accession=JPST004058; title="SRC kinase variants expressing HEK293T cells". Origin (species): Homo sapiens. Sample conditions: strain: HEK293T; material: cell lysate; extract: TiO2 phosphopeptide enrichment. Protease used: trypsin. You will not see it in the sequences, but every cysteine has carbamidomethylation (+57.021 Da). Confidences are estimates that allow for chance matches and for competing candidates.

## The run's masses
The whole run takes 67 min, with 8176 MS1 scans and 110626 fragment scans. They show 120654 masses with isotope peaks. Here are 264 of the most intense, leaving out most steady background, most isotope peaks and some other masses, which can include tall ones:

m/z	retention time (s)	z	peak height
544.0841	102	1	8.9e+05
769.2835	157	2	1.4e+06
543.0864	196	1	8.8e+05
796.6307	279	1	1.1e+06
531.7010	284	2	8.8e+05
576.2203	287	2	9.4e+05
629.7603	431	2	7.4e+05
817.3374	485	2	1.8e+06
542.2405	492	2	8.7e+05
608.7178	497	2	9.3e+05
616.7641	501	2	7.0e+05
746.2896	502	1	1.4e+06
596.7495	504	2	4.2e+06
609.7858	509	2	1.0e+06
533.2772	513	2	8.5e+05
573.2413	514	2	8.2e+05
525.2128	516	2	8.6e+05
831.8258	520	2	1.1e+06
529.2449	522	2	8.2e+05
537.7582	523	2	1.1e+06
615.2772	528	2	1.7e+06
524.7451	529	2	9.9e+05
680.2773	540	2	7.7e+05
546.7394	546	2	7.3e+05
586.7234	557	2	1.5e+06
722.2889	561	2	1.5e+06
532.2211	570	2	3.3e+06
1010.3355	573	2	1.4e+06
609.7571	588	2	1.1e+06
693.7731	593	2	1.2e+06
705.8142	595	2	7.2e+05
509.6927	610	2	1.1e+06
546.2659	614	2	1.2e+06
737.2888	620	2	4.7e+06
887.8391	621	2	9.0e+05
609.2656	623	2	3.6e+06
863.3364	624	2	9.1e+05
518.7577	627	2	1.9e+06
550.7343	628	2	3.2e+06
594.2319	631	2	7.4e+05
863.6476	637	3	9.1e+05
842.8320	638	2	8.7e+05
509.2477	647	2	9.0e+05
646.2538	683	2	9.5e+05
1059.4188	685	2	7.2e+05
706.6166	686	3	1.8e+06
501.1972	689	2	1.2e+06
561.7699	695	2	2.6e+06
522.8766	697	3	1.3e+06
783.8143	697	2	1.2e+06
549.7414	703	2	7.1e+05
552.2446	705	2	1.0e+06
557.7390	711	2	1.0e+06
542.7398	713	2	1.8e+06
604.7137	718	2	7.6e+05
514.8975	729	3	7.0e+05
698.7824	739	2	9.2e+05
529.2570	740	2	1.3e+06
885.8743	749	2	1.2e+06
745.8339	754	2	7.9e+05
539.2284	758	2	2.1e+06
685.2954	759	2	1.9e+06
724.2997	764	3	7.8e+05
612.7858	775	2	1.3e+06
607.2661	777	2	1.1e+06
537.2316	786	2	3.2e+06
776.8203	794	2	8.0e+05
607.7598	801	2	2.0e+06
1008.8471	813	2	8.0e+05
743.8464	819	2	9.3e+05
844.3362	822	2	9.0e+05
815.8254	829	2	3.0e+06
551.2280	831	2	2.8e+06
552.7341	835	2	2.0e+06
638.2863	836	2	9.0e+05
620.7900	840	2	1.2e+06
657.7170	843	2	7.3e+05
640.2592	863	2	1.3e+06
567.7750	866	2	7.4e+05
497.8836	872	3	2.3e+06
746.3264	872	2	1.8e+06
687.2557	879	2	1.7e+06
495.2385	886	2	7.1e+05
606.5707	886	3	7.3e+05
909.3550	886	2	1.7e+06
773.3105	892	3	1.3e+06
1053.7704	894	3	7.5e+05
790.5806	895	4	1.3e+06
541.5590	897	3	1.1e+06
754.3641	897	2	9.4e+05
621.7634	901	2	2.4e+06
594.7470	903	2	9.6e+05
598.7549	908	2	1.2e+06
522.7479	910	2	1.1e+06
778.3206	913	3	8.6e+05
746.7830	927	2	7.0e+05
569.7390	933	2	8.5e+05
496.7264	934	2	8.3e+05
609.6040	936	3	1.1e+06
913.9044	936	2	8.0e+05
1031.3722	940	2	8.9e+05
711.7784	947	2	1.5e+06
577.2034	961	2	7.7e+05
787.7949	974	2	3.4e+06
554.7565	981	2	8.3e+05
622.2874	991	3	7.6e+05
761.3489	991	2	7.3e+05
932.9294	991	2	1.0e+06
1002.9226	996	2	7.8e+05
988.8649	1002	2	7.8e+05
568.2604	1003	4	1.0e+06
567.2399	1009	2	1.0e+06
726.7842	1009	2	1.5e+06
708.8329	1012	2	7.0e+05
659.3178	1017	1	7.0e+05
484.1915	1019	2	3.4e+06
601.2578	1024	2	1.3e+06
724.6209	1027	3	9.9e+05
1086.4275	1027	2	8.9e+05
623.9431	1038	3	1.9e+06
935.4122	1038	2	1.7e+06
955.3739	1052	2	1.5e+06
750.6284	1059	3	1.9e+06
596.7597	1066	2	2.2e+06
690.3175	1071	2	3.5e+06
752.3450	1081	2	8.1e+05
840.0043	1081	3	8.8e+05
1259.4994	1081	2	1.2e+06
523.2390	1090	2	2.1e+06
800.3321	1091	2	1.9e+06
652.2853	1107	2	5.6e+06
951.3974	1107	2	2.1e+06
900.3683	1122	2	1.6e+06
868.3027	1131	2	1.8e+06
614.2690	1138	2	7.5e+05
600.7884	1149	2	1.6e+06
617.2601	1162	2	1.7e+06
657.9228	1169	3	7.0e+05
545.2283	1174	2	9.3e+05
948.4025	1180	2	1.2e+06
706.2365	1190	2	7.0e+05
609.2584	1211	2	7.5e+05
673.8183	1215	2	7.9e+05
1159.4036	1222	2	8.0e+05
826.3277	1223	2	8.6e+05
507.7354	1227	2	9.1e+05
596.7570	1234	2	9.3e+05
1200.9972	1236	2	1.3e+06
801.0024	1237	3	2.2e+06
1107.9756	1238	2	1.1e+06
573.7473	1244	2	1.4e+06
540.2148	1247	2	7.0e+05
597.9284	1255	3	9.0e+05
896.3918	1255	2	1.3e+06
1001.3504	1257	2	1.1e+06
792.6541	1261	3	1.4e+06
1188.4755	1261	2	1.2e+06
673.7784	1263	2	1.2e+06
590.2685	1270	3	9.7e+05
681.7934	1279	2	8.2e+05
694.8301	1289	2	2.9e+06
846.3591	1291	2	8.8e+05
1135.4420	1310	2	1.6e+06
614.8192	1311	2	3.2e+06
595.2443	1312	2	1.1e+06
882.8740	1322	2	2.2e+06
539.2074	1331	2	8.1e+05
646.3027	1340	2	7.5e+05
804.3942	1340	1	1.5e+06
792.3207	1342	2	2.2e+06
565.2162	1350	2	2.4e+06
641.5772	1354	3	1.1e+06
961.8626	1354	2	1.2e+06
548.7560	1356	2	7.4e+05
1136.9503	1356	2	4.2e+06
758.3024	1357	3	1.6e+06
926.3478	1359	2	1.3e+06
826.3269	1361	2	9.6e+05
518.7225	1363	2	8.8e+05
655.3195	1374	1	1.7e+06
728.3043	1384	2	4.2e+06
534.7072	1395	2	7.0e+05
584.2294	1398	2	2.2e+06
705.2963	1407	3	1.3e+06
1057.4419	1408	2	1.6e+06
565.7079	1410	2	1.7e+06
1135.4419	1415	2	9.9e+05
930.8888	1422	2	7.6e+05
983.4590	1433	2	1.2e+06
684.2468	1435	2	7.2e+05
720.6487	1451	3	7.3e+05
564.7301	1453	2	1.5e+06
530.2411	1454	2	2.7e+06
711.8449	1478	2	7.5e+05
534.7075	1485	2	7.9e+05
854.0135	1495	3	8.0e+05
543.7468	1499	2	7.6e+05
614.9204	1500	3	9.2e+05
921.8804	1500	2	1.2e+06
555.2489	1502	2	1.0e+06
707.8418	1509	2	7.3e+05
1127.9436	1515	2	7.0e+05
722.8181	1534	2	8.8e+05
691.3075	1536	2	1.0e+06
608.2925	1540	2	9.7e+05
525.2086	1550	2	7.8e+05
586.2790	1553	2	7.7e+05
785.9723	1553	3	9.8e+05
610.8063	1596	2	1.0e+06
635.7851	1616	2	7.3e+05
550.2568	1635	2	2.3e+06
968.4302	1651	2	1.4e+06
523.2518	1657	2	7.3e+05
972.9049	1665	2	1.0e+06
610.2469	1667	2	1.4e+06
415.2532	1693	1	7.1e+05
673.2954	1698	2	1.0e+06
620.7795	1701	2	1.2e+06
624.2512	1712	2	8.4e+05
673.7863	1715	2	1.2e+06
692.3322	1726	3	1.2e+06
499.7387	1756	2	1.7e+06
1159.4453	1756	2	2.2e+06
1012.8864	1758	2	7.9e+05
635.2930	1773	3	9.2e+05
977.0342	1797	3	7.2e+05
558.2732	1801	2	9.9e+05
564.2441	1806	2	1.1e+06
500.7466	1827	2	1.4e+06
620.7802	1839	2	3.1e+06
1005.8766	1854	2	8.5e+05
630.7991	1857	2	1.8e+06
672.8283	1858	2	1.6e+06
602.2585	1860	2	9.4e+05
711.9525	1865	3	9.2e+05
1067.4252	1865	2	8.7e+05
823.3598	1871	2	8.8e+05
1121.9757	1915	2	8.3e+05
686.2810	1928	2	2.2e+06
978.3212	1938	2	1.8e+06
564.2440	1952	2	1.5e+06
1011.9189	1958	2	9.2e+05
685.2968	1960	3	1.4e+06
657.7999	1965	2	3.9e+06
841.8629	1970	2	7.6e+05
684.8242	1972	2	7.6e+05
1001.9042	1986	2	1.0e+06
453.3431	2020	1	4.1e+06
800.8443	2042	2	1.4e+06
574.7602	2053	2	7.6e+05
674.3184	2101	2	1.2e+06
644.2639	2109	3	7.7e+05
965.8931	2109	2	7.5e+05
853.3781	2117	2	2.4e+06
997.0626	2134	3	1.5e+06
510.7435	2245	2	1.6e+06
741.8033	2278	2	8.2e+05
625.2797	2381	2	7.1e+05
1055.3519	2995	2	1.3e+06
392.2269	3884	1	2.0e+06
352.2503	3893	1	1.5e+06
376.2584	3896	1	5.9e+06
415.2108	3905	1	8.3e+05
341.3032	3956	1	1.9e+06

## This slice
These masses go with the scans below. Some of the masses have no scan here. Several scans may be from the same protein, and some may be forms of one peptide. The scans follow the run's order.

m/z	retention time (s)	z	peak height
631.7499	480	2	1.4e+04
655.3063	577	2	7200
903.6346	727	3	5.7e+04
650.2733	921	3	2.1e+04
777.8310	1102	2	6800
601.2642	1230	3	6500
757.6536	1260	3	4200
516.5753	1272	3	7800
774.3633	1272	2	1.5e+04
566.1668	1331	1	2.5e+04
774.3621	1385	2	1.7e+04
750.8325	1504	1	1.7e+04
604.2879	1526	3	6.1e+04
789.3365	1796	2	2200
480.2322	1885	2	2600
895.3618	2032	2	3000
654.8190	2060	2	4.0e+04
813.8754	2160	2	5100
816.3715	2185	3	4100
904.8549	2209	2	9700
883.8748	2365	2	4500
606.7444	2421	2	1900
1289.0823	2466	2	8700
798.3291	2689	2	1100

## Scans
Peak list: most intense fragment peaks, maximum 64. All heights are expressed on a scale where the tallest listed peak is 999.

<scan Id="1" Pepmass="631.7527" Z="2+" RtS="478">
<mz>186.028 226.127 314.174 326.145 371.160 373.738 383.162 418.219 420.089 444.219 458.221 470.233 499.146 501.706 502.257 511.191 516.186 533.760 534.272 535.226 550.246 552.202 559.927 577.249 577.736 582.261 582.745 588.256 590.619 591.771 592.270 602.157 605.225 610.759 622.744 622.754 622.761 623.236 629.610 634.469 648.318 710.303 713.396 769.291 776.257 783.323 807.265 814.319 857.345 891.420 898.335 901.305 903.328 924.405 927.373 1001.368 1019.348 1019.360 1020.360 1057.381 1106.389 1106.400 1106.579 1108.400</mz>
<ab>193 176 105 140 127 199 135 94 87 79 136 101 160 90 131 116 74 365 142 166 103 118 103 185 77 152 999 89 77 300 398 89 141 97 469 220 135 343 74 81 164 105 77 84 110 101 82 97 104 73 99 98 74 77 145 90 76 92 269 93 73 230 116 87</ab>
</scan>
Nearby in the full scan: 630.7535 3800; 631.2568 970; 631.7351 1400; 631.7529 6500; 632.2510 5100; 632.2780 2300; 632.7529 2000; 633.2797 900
Top hit: RSPEY[+79.9663]TNCR 98%
Assignments: 550.246 [y4+], 1019.360 [y7+], 1106.400 [y8+], 470.233 [b4+], 814.319 [b6+], 776.257 [y5-NH3+], 1001.368 [y7-H2O+], 226.127 [b2-H2O+], 622.744 [precursor-H2O++], 623.236 [precursor-NH3++]

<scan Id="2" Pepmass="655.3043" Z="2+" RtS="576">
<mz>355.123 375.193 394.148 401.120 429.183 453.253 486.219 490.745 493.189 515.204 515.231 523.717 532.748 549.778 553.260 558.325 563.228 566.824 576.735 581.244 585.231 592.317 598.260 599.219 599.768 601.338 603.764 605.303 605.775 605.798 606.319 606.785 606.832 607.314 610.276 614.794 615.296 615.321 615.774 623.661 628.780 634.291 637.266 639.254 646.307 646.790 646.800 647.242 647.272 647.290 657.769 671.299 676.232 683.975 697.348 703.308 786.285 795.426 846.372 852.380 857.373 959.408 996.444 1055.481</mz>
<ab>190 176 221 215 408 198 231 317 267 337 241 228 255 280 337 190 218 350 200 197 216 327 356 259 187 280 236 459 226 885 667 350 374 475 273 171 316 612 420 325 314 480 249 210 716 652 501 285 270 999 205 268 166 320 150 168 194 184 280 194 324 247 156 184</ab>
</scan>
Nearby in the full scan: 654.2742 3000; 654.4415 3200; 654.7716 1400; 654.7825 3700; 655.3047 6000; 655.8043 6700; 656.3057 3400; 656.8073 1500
Top hit: LTHTGERPY[+79.9663]R 85%
Assignments: 515.204 [y3+], 671.299 [y4+], 857.373 [y6+], 429.183 [y6++], 453.253 [b4+], 795.426 [b7+], 401.120 [y2-NH3+], 606.319 [precursor-H3PO4++], 646.307 [precursor-H2O++], 646.790 [precursor-NH3++]

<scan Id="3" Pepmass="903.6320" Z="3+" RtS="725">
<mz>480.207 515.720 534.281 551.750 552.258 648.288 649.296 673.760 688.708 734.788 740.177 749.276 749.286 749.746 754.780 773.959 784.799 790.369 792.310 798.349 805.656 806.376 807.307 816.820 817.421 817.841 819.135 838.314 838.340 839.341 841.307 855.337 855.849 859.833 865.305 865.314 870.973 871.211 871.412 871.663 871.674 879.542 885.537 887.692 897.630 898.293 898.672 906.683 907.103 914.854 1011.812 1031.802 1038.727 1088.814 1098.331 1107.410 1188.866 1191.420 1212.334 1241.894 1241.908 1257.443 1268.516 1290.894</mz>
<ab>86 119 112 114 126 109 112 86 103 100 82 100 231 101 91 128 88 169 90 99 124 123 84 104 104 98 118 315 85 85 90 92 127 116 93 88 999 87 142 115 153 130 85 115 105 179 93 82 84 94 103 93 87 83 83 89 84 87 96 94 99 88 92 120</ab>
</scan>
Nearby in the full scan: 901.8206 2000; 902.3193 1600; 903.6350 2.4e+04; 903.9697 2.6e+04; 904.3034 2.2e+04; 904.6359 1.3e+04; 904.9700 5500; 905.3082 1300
Top hit: no peptide assigned

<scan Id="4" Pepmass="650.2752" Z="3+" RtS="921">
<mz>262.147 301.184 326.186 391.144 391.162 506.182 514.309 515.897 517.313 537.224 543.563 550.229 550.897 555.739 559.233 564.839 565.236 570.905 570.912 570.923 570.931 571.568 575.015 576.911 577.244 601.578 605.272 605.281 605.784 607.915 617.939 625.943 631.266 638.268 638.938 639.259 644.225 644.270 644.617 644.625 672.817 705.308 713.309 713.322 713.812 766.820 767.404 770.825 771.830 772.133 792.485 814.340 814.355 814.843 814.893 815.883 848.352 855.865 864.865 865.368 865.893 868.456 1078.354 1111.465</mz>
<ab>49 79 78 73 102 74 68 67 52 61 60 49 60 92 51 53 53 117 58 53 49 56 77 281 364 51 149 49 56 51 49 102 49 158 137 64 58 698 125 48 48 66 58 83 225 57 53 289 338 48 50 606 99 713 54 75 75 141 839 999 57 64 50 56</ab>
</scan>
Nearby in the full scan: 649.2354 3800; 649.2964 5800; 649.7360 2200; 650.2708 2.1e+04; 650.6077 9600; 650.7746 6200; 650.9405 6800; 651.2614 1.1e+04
Top hit: GYTSDSEVY[+79.9663]TDHGRPGK 99%
Assignments: 301.184 [y3+], 514.309 [y5+], 326.186 [y6++], 555.739 [y9++], 605.272 [y10++], 713.309 [y12++], 770.825 [y13++], 814.340 [y14++], 864.865 [y15++], 576.911 [y15+++], 631.266 [y16+++], 855.865 [y15-H2O++], 391.162 [b4-H2O+], 506.182 [b5-H2O+], 644.270 [precursor-H2O+++], 391.144 [int. TSDS], 577.244 [y15+++ isotope], 814.843 [y14++ isotope], 865.368 [y15++ isotope]

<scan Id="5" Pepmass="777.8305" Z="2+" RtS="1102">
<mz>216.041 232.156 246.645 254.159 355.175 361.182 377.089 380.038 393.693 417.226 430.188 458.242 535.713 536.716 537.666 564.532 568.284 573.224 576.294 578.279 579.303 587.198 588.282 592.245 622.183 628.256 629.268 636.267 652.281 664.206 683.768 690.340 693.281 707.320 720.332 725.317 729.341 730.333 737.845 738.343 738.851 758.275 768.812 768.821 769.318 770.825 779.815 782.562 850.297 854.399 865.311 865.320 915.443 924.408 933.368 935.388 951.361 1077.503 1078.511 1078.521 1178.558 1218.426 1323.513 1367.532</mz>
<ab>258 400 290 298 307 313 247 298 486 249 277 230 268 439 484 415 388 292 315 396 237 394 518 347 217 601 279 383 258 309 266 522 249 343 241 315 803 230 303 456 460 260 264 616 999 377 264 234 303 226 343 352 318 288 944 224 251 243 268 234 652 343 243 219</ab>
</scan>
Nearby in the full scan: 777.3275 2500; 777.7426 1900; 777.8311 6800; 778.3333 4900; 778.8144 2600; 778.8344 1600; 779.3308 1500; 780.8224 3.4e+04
Top hit: AVEGQHNY[+79.9663]LCAGR 85%
Assignments: 576.294 [y5+], 933.368 [y7+], 535.713 [y8++], 628.256 [y10++], 1323.513 [b11+], 1367.532 [y11-NH3+], 683.768 [y11-H2O++], 768.821 [precursor-H2O++], 769.318 [precursor-NH3++], 216.041 [immonium Y(ph)]

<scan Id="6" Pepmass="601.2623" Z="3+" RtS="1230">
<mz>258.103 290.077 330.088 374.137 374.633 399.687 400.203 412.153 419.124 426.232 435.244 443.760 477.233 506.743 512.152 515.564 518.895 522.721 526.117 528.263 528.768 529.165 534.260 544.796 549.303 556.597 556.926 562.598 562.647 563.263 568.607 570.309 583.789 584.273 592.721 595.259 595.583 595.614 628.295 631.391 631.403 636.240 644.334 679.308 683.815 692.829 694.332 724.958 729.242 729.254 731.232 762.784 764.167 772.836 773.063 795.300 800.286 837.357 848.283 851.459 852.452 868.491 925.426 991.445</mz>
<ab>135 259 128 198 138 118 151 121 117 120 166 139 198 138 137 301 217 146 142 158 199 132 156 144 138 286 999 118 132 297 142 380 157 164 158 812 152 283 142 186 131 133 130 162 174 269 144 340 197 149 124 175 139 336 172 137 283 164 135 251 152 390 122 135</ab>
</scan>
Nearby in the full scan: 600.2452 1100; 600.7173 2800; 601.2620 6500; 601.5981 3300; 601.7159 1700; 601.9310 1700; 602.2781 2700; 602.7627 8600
Top hit: QECEAEASS[+79.9663]VKNELK 55%; QECEAEAS[+79.9663]SVKNELK 35%
These differ only in where the modification sits.
Assignments for the leading candidate: 528.263 [y9++], 628.295 [y11++], 692.829 [y12++], 772.836 [y13++], 837.357 [y14++], 258.103 [b2+], 443.760 [y8-H3PO4++], 584.273 [y10-NH3++], 683.815 [y12-H2O++], 529.165 [b4-H2O+], 729.254 [b6-H2O+], 800.286 [b7-H2O+], 762.784 [b13-H2O++], 568.607 [precursor-H3PO4+++], 595.259 [precursor-H2O+++], 595.583 [precursor-NH3+++], 419.124 [int. ECE], 528.768 [y9++ isotope]

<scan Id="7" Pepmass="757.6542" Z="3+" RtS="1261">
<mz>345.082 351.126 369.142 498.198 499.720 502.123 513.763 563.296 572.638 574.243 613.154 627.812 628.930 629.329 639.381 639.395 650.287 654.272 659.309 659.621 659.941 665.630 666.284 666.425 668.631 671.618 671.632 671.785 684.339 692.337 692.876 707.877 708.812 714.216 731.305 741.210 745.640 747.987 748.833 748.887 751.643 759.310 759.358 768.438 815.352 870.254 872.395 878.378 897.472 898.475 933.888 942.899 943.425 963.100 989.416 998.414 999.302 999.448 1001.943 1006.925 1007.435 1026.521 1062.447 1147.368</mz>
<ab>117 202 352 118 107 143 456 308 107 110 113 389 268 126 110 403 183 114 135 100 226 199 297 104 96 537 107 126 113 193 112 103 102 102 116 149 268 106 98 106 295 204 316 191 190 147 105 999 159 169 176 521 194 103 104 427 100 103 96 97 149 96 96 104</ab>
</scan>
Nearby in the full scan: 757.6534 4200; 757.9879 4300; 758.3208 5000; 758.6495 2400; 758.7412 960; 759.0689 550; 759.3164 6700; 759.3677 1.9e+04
Top hit: EEQEY[+79.9663]EEEVEEEPRPAAK 99%
Assignments: 639.395 [y6+], 768.438 [y7+], 897.472 [y8+], 1026.521 [y9+], 513.763 [y9++], 563.296 [y10++], 627.812 [y11++], 692.337 [y12++], 878.378 [y14++], 942.899 [y15++], 628.930 [y15+++], 1006.925 [y16++], 671.618 [y16+++], 933.888 [y15-H2O++], 998.414 [y16-NH3++], 1062.447 [y17-H2O++], 369.142 [b3-H2O+], 741.210 [b5-H2O+], 870.254 [b6-H2O+], 999.302 [b7-H2O+], 751.643 [precursor-H2O+++], 502.123 [int. EY[+79.9663]E], 898.475 [y8+ isotope], 1007.435 [y16++ isotope]

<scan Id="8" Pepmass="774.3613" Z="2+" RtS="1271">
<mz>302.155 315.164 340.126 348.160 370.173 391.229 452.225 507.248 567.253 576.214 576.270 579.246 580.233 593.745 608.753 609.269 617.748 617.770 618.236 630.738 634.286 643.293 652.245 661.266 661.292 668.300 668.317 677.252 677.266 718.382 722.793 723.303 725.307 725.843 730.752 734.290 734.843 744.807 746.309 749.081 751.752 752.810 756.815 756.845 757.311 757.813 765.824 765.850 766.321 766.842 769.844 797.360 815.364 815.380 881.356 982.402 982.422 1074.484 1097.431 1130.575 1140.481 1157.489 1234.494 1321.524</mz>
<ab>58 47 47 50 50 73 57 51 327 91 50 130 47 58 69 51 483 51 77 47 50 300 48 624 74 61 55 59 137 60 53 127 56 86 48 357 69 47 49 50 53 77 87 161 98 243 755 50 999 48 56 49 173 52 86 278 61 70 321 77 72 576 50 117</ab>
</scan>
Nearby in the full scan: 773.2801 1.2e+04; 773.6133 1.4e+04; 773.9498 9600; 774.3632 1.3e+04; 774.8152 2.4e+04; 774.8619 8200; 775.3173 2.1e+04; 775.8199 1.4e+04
Top hit: YVKPTEPVTDY[+79.9663]R 90%
Assignments: 1157.489 [y9+], 579.246 [y9++], 643.293 [y10++], 391.229 [b3+], 718.382 [b6+], 1130.575 [b10+], 634.286 [y10-H2O++], 765.850 [precursor-NH3++]

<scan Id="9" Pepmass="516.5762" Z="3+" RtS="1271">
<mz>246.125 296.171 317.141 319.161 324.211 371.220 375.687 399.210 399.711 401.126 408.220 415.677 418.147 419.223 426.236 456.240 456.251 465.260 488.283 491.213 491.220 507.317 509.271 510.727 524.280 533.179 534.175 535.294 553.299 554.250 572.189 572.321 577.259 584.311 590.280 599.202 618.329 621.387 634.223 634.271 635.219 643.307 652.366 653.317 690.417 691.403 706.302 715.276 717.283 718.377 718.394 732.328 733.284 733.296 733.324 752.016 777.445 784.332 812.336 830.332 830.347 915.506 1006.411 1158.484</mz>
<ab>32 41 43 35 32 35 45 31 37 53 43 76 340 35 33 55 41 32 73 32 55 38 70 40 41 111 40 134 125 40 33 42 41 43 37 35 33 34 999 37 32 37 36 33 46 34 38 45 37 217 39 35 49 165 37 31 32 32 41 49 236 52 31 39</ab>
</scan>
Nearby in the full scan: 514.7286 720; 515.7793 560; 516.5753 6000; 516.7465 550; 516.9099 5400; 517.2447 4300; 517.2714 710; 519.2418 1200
Top hit: YVKPTEPVTDY[+79.9663]R 99%
Assignments: 418.147 [y2+], 533.179 [y3+], 634.223 [y4+], 733.296 [y5+], 830.347 [y6+], 415.677 [y6++], 643.307 [y10++], 488.283 [b4+], 718.377 [b6+], 408.220 [b7++], 401.126 [y2-NH3+], 715.276 [y5-H2O+], 812.336 [y6-H2O+], 399.210 [b7-H2O++], 399.711 [b7-NH3++]

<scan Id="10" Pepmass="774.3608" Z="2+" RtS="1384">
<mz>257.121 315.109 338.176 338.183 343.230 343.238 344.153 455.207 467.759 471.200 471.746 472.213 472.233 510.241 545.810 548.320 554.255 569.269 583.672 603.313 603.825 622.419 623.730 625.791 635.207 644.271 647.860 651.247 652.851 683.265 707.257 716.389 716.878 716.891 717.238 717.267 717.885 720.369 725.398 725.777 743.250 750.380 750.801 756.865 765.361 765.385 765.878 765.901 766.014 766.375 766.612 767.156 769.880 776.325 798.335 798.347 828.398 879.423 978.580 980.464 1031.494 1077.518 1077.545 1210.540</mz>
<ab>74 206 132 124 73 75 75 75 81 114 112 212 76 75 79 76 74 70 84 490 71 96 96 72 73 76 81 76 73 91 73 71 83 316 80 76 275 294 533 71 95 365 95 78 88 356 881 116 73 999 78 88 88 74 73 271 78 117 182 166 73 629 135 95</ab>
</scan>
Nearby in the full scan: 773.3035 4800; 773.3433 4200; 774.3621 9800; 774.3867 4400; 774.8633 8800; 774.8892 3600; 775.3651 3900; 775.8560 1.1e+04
Top hit: Y[+79.9663]VKPTEPVTDYR 99%
Assignments: 338.183 [y2+], 554.255 [y4+], 750.380 [y6+], 879.423 [y7+], 980.464 [y8+], 1077.518 [y9+], 603.313 [y10++], 652.851 [y11++], 471.200 [b3+], 798.347 [b6+], 1210.540 [b10+], 315.109 [a2+], 765.361 [precursor-H2O++]

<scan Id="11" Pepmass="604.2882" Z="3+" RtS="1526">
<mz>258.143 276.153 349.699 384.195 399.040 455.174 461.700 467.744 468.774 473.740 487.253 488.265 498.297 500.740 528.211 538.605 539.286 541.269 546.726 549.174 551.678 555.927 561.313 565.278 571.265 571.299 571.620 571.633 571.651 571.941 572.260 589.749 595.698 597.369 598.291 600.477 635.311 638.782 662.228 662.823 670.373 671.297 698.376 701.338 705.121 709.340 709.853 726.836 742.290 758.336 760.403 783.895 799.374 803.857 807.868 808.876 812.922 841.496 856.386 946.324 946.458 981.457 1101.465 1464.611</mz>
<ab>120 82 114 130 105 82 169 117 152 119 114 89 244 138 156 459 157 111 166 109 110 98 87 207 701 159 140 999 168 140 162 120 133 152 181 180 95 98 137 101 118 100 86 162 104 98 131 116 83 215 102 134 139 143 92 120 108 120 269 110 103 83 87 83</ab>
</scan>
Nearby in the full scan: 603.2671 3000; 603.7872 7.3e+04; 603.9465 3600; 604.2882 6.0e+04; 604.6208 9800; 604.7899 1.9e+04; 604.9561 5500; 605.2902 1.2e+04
Top hit: VPVHQHS[+79.9663]PSEPFLEK 98%
Assignments: 276.153 [y2+], 473.740 [y8++], 758.336 [y12++], 807.868 [y13++], 856.386 [y14++], 571.265 [y14+++], 561.313 [b5+], 698.376 [b6+], 589.749 [b10++], 258.143 [y2-H2O+], 709.340 [y12-H3PO4++], 384.195 [b7-H3PO4++], 662.823 [b12-H3PO4++], 783.895 [b14-H3PO4++], 670.373 [a6+], 571.633 [precursor-H3PO4+++], 598.291 [precursor-H2O+++], 487.253 [int. EPFL]

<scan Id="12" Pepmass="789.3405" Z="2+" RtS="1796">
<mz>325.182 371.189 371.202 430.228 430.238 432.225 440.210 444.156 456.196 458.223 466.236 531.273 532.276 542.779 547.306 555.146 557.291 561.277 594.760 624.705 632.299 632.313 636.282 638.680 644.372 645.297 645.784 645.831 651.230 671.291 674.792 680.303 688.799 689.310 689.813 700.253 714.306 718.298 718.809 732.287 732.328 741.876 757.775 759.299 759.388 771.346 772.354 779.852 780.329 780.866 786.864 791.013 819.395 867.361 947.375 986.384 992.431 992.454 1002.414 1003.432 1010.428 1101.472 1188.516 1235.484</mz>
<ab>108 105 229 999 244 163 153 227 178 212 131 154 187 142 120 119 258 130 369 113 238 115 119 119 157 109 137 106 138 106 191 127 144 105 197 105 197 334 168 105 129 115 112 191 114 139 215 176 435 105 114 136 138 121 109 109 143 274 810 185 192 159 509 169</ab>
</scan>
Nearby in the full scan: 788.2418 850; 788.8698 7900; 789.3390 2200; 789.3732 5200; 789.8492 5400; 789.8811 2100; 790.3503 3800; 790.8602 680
Top hit: AASIY[+79.9663]SSWAEEQR 98%
Assignments: 432.225 [y3+], 561.277 [y4+], 632.299 [y5+], 992.454 [y8+], 1235.484 [y9+], 674.792 [y10++], 718.298 [y11++], 780.329 [precursor-H2O++]

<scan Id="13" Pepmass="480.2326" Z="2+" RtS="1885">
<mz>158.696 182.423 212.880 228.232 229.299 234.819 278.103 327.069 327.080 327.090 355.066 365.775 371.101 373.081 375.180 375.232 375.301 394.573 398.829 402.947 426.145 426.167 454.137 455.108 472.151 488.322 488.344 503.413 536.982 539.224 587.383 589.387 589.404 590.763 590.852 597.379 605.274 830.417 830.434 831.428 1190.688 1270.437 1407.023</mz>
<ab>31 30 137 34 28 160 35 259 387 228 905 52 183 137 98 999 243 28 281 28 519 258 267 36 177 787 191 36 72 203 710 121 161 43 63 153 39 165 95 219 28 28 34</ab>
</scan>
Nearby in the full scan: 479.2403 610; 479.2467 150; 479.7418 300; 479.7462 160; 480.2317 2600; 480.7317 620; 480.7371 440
Top hit: EY[+79.9663]VISIR 98%
Assignments: 375.232 [y3+], 488.322 [y4+], 587.383 [y5+], 830.417 [y6+], 373.081 [b2+], 472.151 [b3+], 355.066 [b2-H2O+], 454.137 [b3-H2O+]

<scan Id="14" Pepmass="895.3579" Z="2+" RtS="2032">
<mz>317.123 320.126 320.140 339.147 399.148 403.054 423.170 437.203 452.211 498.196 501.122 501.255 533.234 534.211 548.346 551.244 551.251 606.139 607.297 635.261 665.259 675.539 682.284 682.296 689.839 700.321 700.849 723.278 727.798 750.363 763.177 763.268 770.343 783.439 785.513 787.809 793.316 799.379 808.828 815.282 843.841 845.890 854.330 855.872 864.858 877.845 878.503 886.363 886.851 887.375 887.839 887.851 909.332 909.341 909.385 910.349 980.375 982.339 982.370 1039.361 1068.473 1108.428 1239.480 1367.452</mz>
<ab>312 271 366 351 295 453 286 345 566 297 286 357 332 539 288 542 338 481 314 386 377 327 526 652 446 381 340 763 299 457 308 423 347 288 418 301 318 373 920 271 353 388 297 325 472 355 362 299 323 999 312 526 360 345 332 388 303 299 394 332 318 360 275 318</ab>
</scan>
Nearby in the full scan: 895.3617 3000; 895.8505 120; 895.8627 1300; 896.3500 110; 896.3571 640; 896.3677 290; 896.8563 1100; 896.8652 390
Top hit: SSYVNMQAFDY[+79.9663]EQK 90%
Assignments: 909.341 [y6+], 980.375 [y7+], 1108.428 [y8+], 1239.480 [y9+], 437.203 [b4+], 551.244 [b5+], 682.284 [b6+], 320.126 [b3-H2O+], 533.234 [b5-H2O+], 534.211 [b5-NH3+], 665.259 [b6-NH3+], 793.316 [b7-NH3+], 886.363 [precursor-H2O++], 886.851 [precursor-NH3++], 910.349 [y6+ isotope]

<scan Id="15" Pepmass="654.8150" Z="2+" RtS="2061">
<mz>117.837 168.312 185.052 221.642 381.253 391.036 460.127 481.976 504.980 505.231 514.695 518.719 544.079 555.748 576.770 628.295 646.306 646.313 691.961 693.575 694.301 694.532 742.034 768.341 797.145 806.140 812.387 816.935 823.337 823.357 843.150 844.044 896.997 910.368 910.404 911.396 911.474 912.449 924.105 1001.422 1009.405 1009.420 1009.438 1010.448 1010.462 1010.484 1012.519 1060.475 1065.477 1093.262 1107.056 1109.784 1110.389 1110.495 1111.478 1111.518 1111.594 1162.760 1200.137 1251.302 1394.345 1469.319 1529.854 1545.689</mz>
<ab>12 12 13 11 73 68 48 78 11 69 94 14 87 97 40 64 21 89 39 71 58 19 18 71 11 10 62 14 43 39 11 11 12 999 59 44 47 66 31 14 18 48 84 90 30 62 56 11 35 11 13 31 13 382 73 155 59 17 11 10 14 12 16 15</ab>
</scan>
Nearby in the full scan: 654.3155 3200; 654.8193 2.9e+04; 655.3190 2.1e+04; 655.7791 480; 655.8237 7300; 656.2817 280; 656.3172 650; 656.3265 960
Top hit: VVTVSEYY[+79.9663]LR 65%; VVTVSEY[+79.9663]YLR 35%
These differ only in where the modification sits.
Assignments for the leading candidate: 694.301 [y4+], 823.337 [y5+], 910.368 [y6+], 1009.438 [y7+], 505.231 [y7++], 1110.495 [y8+], 555.748 [y8++], 381.253 [b4-H2O+], 646.306 [precursor-NH3++], 1010.448 [y7+ isotope]

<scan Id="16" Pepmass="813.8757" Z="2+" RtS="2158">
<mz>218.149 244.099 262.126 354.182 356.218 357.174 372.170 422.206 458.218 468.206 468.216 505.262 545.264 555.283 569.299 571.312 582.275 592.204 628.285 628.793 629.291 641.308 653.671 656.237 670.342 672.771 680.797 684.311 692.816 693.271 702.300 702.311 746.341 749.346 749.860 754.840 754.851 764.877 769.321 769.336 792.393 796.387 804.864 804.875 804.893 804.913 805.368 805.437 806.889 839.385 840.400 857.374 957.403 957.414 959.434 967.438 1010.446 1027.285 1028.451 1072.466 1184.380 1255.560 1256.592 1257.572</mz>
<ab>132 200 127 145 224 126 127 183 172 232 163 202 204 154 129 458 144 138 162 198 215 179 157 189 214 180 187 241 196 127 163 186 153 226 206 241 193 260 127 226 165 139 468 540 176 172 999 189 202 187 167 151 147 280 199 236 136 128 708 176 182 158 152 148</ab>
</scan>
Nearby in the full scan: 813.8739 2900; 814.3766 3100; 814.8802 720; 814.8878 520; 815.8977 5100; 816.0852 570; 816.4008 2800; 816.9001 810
Top hit: ELENLATSLEHY[+79.9663]K 99%
Assignments: 656.237 [y4+], 769.321 [y5+], 957.403 [y7+], 1028.451 [y8+], 1255.560 [y10+], 628.285 [y10++], 692.816 [y11++], 749.346 [y12++], 372.170 [b3+], 670.342 [b6+], 468.206 [b4-H2O+], 582.275 [b5-NH3+], 840.400 [b8-H2O+], 764.877 [precursor-H3PO4++], 804.864 [precursor-H2O++], 357.174 [int. LEN], 628.793 [y10++ isotope], 629.291 [y10++ 2nd isotope]

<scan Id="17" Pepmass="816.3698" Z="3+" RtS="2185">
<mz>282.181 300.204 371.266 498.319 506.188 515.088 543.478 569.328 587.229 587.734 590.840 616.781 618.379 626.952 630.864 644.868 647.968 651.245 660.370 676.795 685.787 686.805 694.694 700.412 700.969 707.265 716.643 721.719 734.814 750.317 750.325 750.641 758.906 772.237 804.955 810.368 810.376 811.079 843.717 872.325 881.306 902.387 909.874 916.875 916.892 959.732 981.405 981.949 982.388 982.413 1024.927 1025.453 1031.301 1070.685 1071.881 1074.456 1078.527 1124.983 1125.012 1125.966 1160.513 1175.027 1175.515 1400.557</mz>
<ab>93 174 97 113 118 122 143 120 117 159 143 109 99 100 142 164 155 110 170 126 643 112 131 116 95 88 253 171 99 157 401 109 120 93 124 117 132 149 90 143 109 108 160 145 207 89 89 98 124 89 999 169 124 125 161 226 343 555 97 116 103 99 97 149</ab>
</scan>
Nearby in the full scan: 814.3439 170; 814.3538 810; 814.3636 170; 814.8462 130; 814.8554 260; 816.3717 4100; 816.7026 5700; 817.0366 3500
Top hit: VVTVSEY[+79.9663]Y[+79.9663]LRPVSQQEFDK 75%; VVTVSEY[+79.9663]YLRPVS[+79.9663]QQEFDK 10%; VVTVSEYY[+79.9663]LRPVS[+79.9663]QQEFDK 5%
These differ only in where the modification sits.
Assignments for the leading candidate: 916.892 [y13++], 981.405 [y14++], 1024.927 [y15++], 1074.456 [y16++], 716.643 [y16+++], 1124.983 [y17++], 750.325 [y17+++], 685.787 [b10++], 282.181 [b3-H2O+], 676.795 [b10-H2O++], 810.368 [precursor-H2O+++]

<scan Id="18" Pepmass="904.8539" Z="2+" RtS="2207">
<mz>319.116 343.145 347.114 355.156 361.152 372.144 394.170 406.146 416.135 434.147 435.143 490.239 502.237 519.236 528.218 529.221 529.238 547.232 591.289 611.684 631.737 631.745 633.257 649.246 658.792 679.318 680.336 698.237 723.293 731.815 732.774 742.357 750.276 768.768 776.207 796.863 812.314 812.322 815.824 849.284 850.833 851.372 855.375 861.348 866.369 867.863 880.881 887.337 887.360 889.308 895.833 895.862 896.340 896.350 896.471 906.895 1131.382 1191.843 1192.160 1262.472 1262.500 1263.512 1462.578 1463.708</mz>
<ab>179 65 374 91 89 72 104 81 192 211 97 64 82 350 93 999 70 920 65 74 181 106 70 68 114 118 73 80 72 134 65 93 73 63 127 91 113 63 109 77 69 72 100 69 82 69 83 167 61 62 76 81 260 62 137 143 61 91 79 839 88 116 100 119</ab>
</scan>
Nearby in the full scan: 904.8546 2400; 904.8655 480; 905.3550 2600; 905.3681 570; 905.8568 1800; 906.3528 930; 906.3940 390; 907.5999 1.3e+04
Top hit: WCSLPY[+79.9663]EDSTWER 95%
Assignments: 490.239 [y3+], 591.289 [y4+], 1262.472 [y9+], 631.737 [y9++], 1462.578 [y11+], 347.114 [b2+], 434.147 [b3+], 547.232 [b4+], 1131.382 [b8+], 723.293 [y11-NH3++], 416.135 [b3-H2O+], 529.221 [b4-H2O+], 519.236 [a4+], 896.340 [precursor-NH3++], 343.145 [int. CSL-H2O], 361.152 [int. CSL]

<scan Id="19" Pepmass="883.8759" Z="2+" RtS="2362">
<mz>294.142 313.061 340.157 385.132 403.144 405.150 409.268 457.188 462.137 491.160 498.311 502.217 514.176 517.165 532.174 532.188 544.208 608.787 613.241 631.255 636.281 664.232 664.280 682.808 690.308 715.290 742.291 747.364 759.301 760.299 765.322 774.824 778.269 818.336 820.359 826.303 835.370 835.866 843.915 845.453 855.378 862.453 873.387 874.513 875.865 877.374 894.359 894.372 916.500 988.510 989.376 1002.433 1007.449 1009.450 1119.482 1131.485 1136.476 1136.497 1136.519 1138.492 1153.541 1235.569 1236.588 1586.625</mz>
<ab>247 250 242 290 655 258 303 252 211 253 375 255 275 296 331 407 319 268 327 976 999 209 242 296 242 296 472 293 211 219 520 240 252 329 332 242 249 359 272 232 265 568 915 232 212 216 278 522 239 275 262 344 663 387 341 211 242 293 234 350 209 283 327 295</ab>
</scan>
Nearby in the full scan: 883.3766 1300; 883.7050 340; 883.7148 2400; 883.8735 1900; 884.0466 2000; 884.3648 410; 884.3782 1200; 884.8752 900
Top hit: ESGEEVEIEEFY[+79.9663]VK 99%
Assignments: 636.281 [y4+], 765.322 [y5+], 894.359 [y6+], 1007.449 [y7+], 1136.497 [y8+], 1235.569 [y9+], 682.808 [y10++], 403.144 [b4+], 532.188 [b5+], 631.255 [b6+], 760.299 [b7+], 873.387 [b8+], 1002.433 [b9+], 1131.485 [b10+], 1119.482 [y8-NH3+], 385.132 [b4-H2O+], 514.176 [b5-H2O+], 613.241 [b6-H2O+], 742.291 [b7-H2O+], 855.378 [b8-H2O+]

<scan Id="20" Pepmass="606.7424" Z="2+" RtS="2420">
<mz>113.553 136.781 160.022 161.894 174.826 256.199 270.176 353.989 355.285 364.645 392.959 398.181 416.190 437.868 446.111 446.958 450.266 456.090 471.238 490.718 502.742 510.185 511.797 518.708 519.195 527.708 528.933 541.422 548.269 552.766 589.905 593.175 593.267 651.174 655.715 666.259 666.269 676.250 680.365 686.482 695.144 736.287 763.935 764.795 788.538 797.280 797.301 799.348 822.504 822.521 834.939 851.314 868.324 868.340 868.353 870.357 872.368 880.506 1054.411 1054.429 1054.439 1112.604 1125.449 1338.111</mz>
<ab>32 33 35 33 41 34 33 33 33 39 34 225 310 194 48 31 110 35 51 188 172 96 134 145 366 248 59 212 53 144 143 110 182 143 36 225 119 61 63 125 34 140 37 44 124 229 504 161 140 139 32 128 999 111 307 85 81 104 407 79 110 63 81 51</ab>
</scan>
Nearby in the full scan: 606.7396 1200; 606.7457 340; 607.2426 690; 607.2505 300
Top hit: SAWAMY[+79.9663]FEK 99%
Assignments: 666.259 [y4+], 797.301 [y5+], 868.324 [y6+], 1054.411 [y7+], 527.708 [y7++], 1125.449 [y8+], 416.190 [b4+], 851.314 [y6-NH3+], 518.708 [y7-H2O++], 519.195 [y7-NH3++], 398.181 [b4-H2O+]

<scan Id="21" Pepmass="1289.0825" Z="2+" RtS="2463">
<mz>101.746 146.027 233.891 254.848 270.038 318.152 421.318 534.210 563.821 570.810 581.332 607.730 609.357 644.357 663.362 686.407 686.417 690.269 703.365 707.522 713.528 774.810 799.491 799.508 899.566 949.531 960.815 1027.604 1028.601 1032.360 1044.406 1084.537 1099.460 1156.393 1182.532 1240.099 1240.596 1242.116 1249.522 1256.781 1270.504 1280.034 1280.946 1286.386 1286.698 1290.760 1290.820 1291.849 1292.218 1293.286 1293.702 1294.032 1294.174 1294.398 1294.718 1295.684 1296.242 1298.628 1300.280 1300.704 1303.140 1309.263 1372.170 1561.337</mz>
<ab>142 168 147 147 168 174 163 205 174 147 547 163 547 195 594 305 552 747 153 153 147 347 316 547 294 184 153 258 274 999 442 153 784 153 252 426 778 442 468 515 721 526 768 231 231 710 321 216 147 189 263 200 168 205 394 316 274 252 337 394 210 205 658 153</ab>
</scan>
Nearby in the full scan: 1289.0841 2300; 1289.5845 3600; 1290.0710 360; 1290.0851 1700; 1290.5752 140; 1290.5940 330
Top hit: ALSS[+79.9663]LHGDDQDSEDEVLTIPEVK 45%; ALS[+79.9663]SLHGDDQDSEDEVLTIPEVK 15%
These differ only in where the modification sits.
Assignments for the leading candidate: 686.407 [y6+], 799.491 [y7+], 1027.604 [y9+], 1240.099 [precursor-H3PO4++], 1028.601 [y9+ isotope], 1240.596 [precursor-H3PO4++ isotope]

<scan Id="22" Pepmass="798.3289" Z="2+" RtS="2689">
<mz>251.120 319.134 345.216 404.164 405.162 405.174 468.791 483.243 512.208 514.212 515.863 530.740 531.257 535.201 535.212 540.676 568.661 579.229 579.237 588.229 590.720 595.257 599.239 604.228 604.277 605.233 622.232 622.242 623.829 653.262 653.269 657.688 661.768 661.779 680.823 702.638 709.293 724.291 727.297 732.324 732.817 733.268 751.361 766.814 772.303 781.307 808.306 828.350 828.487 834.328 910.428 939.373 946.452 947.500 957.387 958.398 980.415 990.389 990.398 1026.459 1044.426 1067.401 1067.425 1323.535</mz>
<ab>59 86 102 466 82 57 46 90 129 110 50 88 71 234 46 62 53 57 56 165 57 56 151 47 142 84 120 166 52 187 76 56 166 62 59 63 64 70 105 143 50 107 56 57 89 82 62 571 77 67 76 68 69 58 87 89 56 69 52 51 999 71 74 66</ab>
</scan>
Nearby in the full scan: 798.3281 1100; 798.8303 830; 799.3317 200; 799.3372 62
Top hit: CIFMSETQSS[+79.9663]PTK 85%; CIFMSETQSSPT[+79.9663]K 10%
These differ only in where the modification sits.
Assignments for the leading candidate: 345.216 [y3+], 512.208 [y4+], 599.239 [y5+], 727.297 [y6+], 828.350 [y7+], 957.387 [y8+], 1044.426 [y9+], 588.229 [y10++], 661.768 [y11++], 709.293 [y6-H2O+], 939.373 [y8-H2O+], 946.452 [y9-H3PO4+], 579.229 [y10-H2O++], 653.262 [y11-NH3++], 1067.425 [b9-NH3+], 958.398 [y8+ isotope]

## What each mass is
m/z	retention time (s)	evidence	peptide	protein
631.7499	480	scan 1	RSPEY[+79.9663]TNCR	TUT4
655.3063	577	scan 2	LTHTGERPY[+79.9663]R	ZNF574
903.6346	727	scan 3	no label	-
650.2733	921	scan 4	GYTSDSEVY[+79.9663]TDHGRPGK	GBF1
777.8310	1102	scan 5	AVEGQHNY[+79.9663]LCAGR	NR3C2 (or a close relative)
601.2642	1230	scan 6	QECEAEASS[+79.9663]VKNELK (site uncertain)	CHD7
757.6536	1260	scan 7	EEQEY[+79.9663]EEEVEEEPRPAAK	EPB41L2
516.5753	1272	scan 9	YVKPTEPVTDY[+79.9663]R	REXO4
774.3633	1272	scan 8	YVKPTEPVTDY[+79.9663]R	REXO4
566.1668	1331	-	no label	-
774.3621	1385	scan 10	Y[+79.9663]VKPTEPVTDYR	REXO4
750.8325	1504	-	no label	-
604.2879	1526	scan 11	VPVHQHS[+79.9663]PSEPFLEK	CHD7
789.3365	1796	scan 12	AASIY[+79.9663]SSWAEEQR	GBF1
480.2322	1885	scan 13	EY[+79.9663]VISIR	TUT4
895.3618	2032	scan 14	SSYVNMQAFDY[+79.9663]EQK	BICC1
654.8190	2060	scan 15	VVTVSEYY[+79.9663]LR (site uncertain)	GPKOW
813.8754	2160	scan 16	ELENLATSLEHY[+79.9663]K	KIFBP
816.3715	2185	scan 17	VVTVSEY[+79.9663]Y[+79.9663]LRPVSQQEFDK (site uncertain)	GPKOW
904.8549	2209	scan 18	WCSLPY[+79.9663]EDSTWER	CHD7
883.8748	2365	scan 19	ESGEEVEIEEFY[+79.9663]VK	CHD7
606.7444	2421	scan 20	SAWAMY[+79.9663]FEK	LSG1
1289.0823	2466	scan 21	ALSS[+79.9663]LHGDDQDSEDEVLTIPEVK (only a guess)	IGF2R, if the peptide is right
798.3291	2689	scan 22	CIFMSETQSS[+79.9663]PTK (site uncertain)	PIAS2

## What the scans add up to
- Scans 1 and 13: 2 peptides of Terminal uridylyltransferase 4 (TUT4, Q5TAX3). These scans cover residues 295-303 and 1204-1210 of its 1644 residues.
- Scans 4 and 12: 2 peptides of Golgi-specific brefeldin A-resistance guanine nucleotide exchange factor 1 (GBF1, Q92538). These scans cover residues 1316-1332 and 1510-1522 of its 1860 residues.
- Scans 6, 11, 18 and 19: 4 peptides of Chromodomain-helicase-DNA-binding protein 7 (CHD7, Q9P2D1). These scans cover residues 551-565, 816-829, 908-920 and 2205-2219 of its 2997 residues.
- Scans 15 and 17: 2 peptides of G-patch domain and KOW motifs-containing protein (GPKOW, Q92917). These scans cover residues 281-299 of its 476 residues.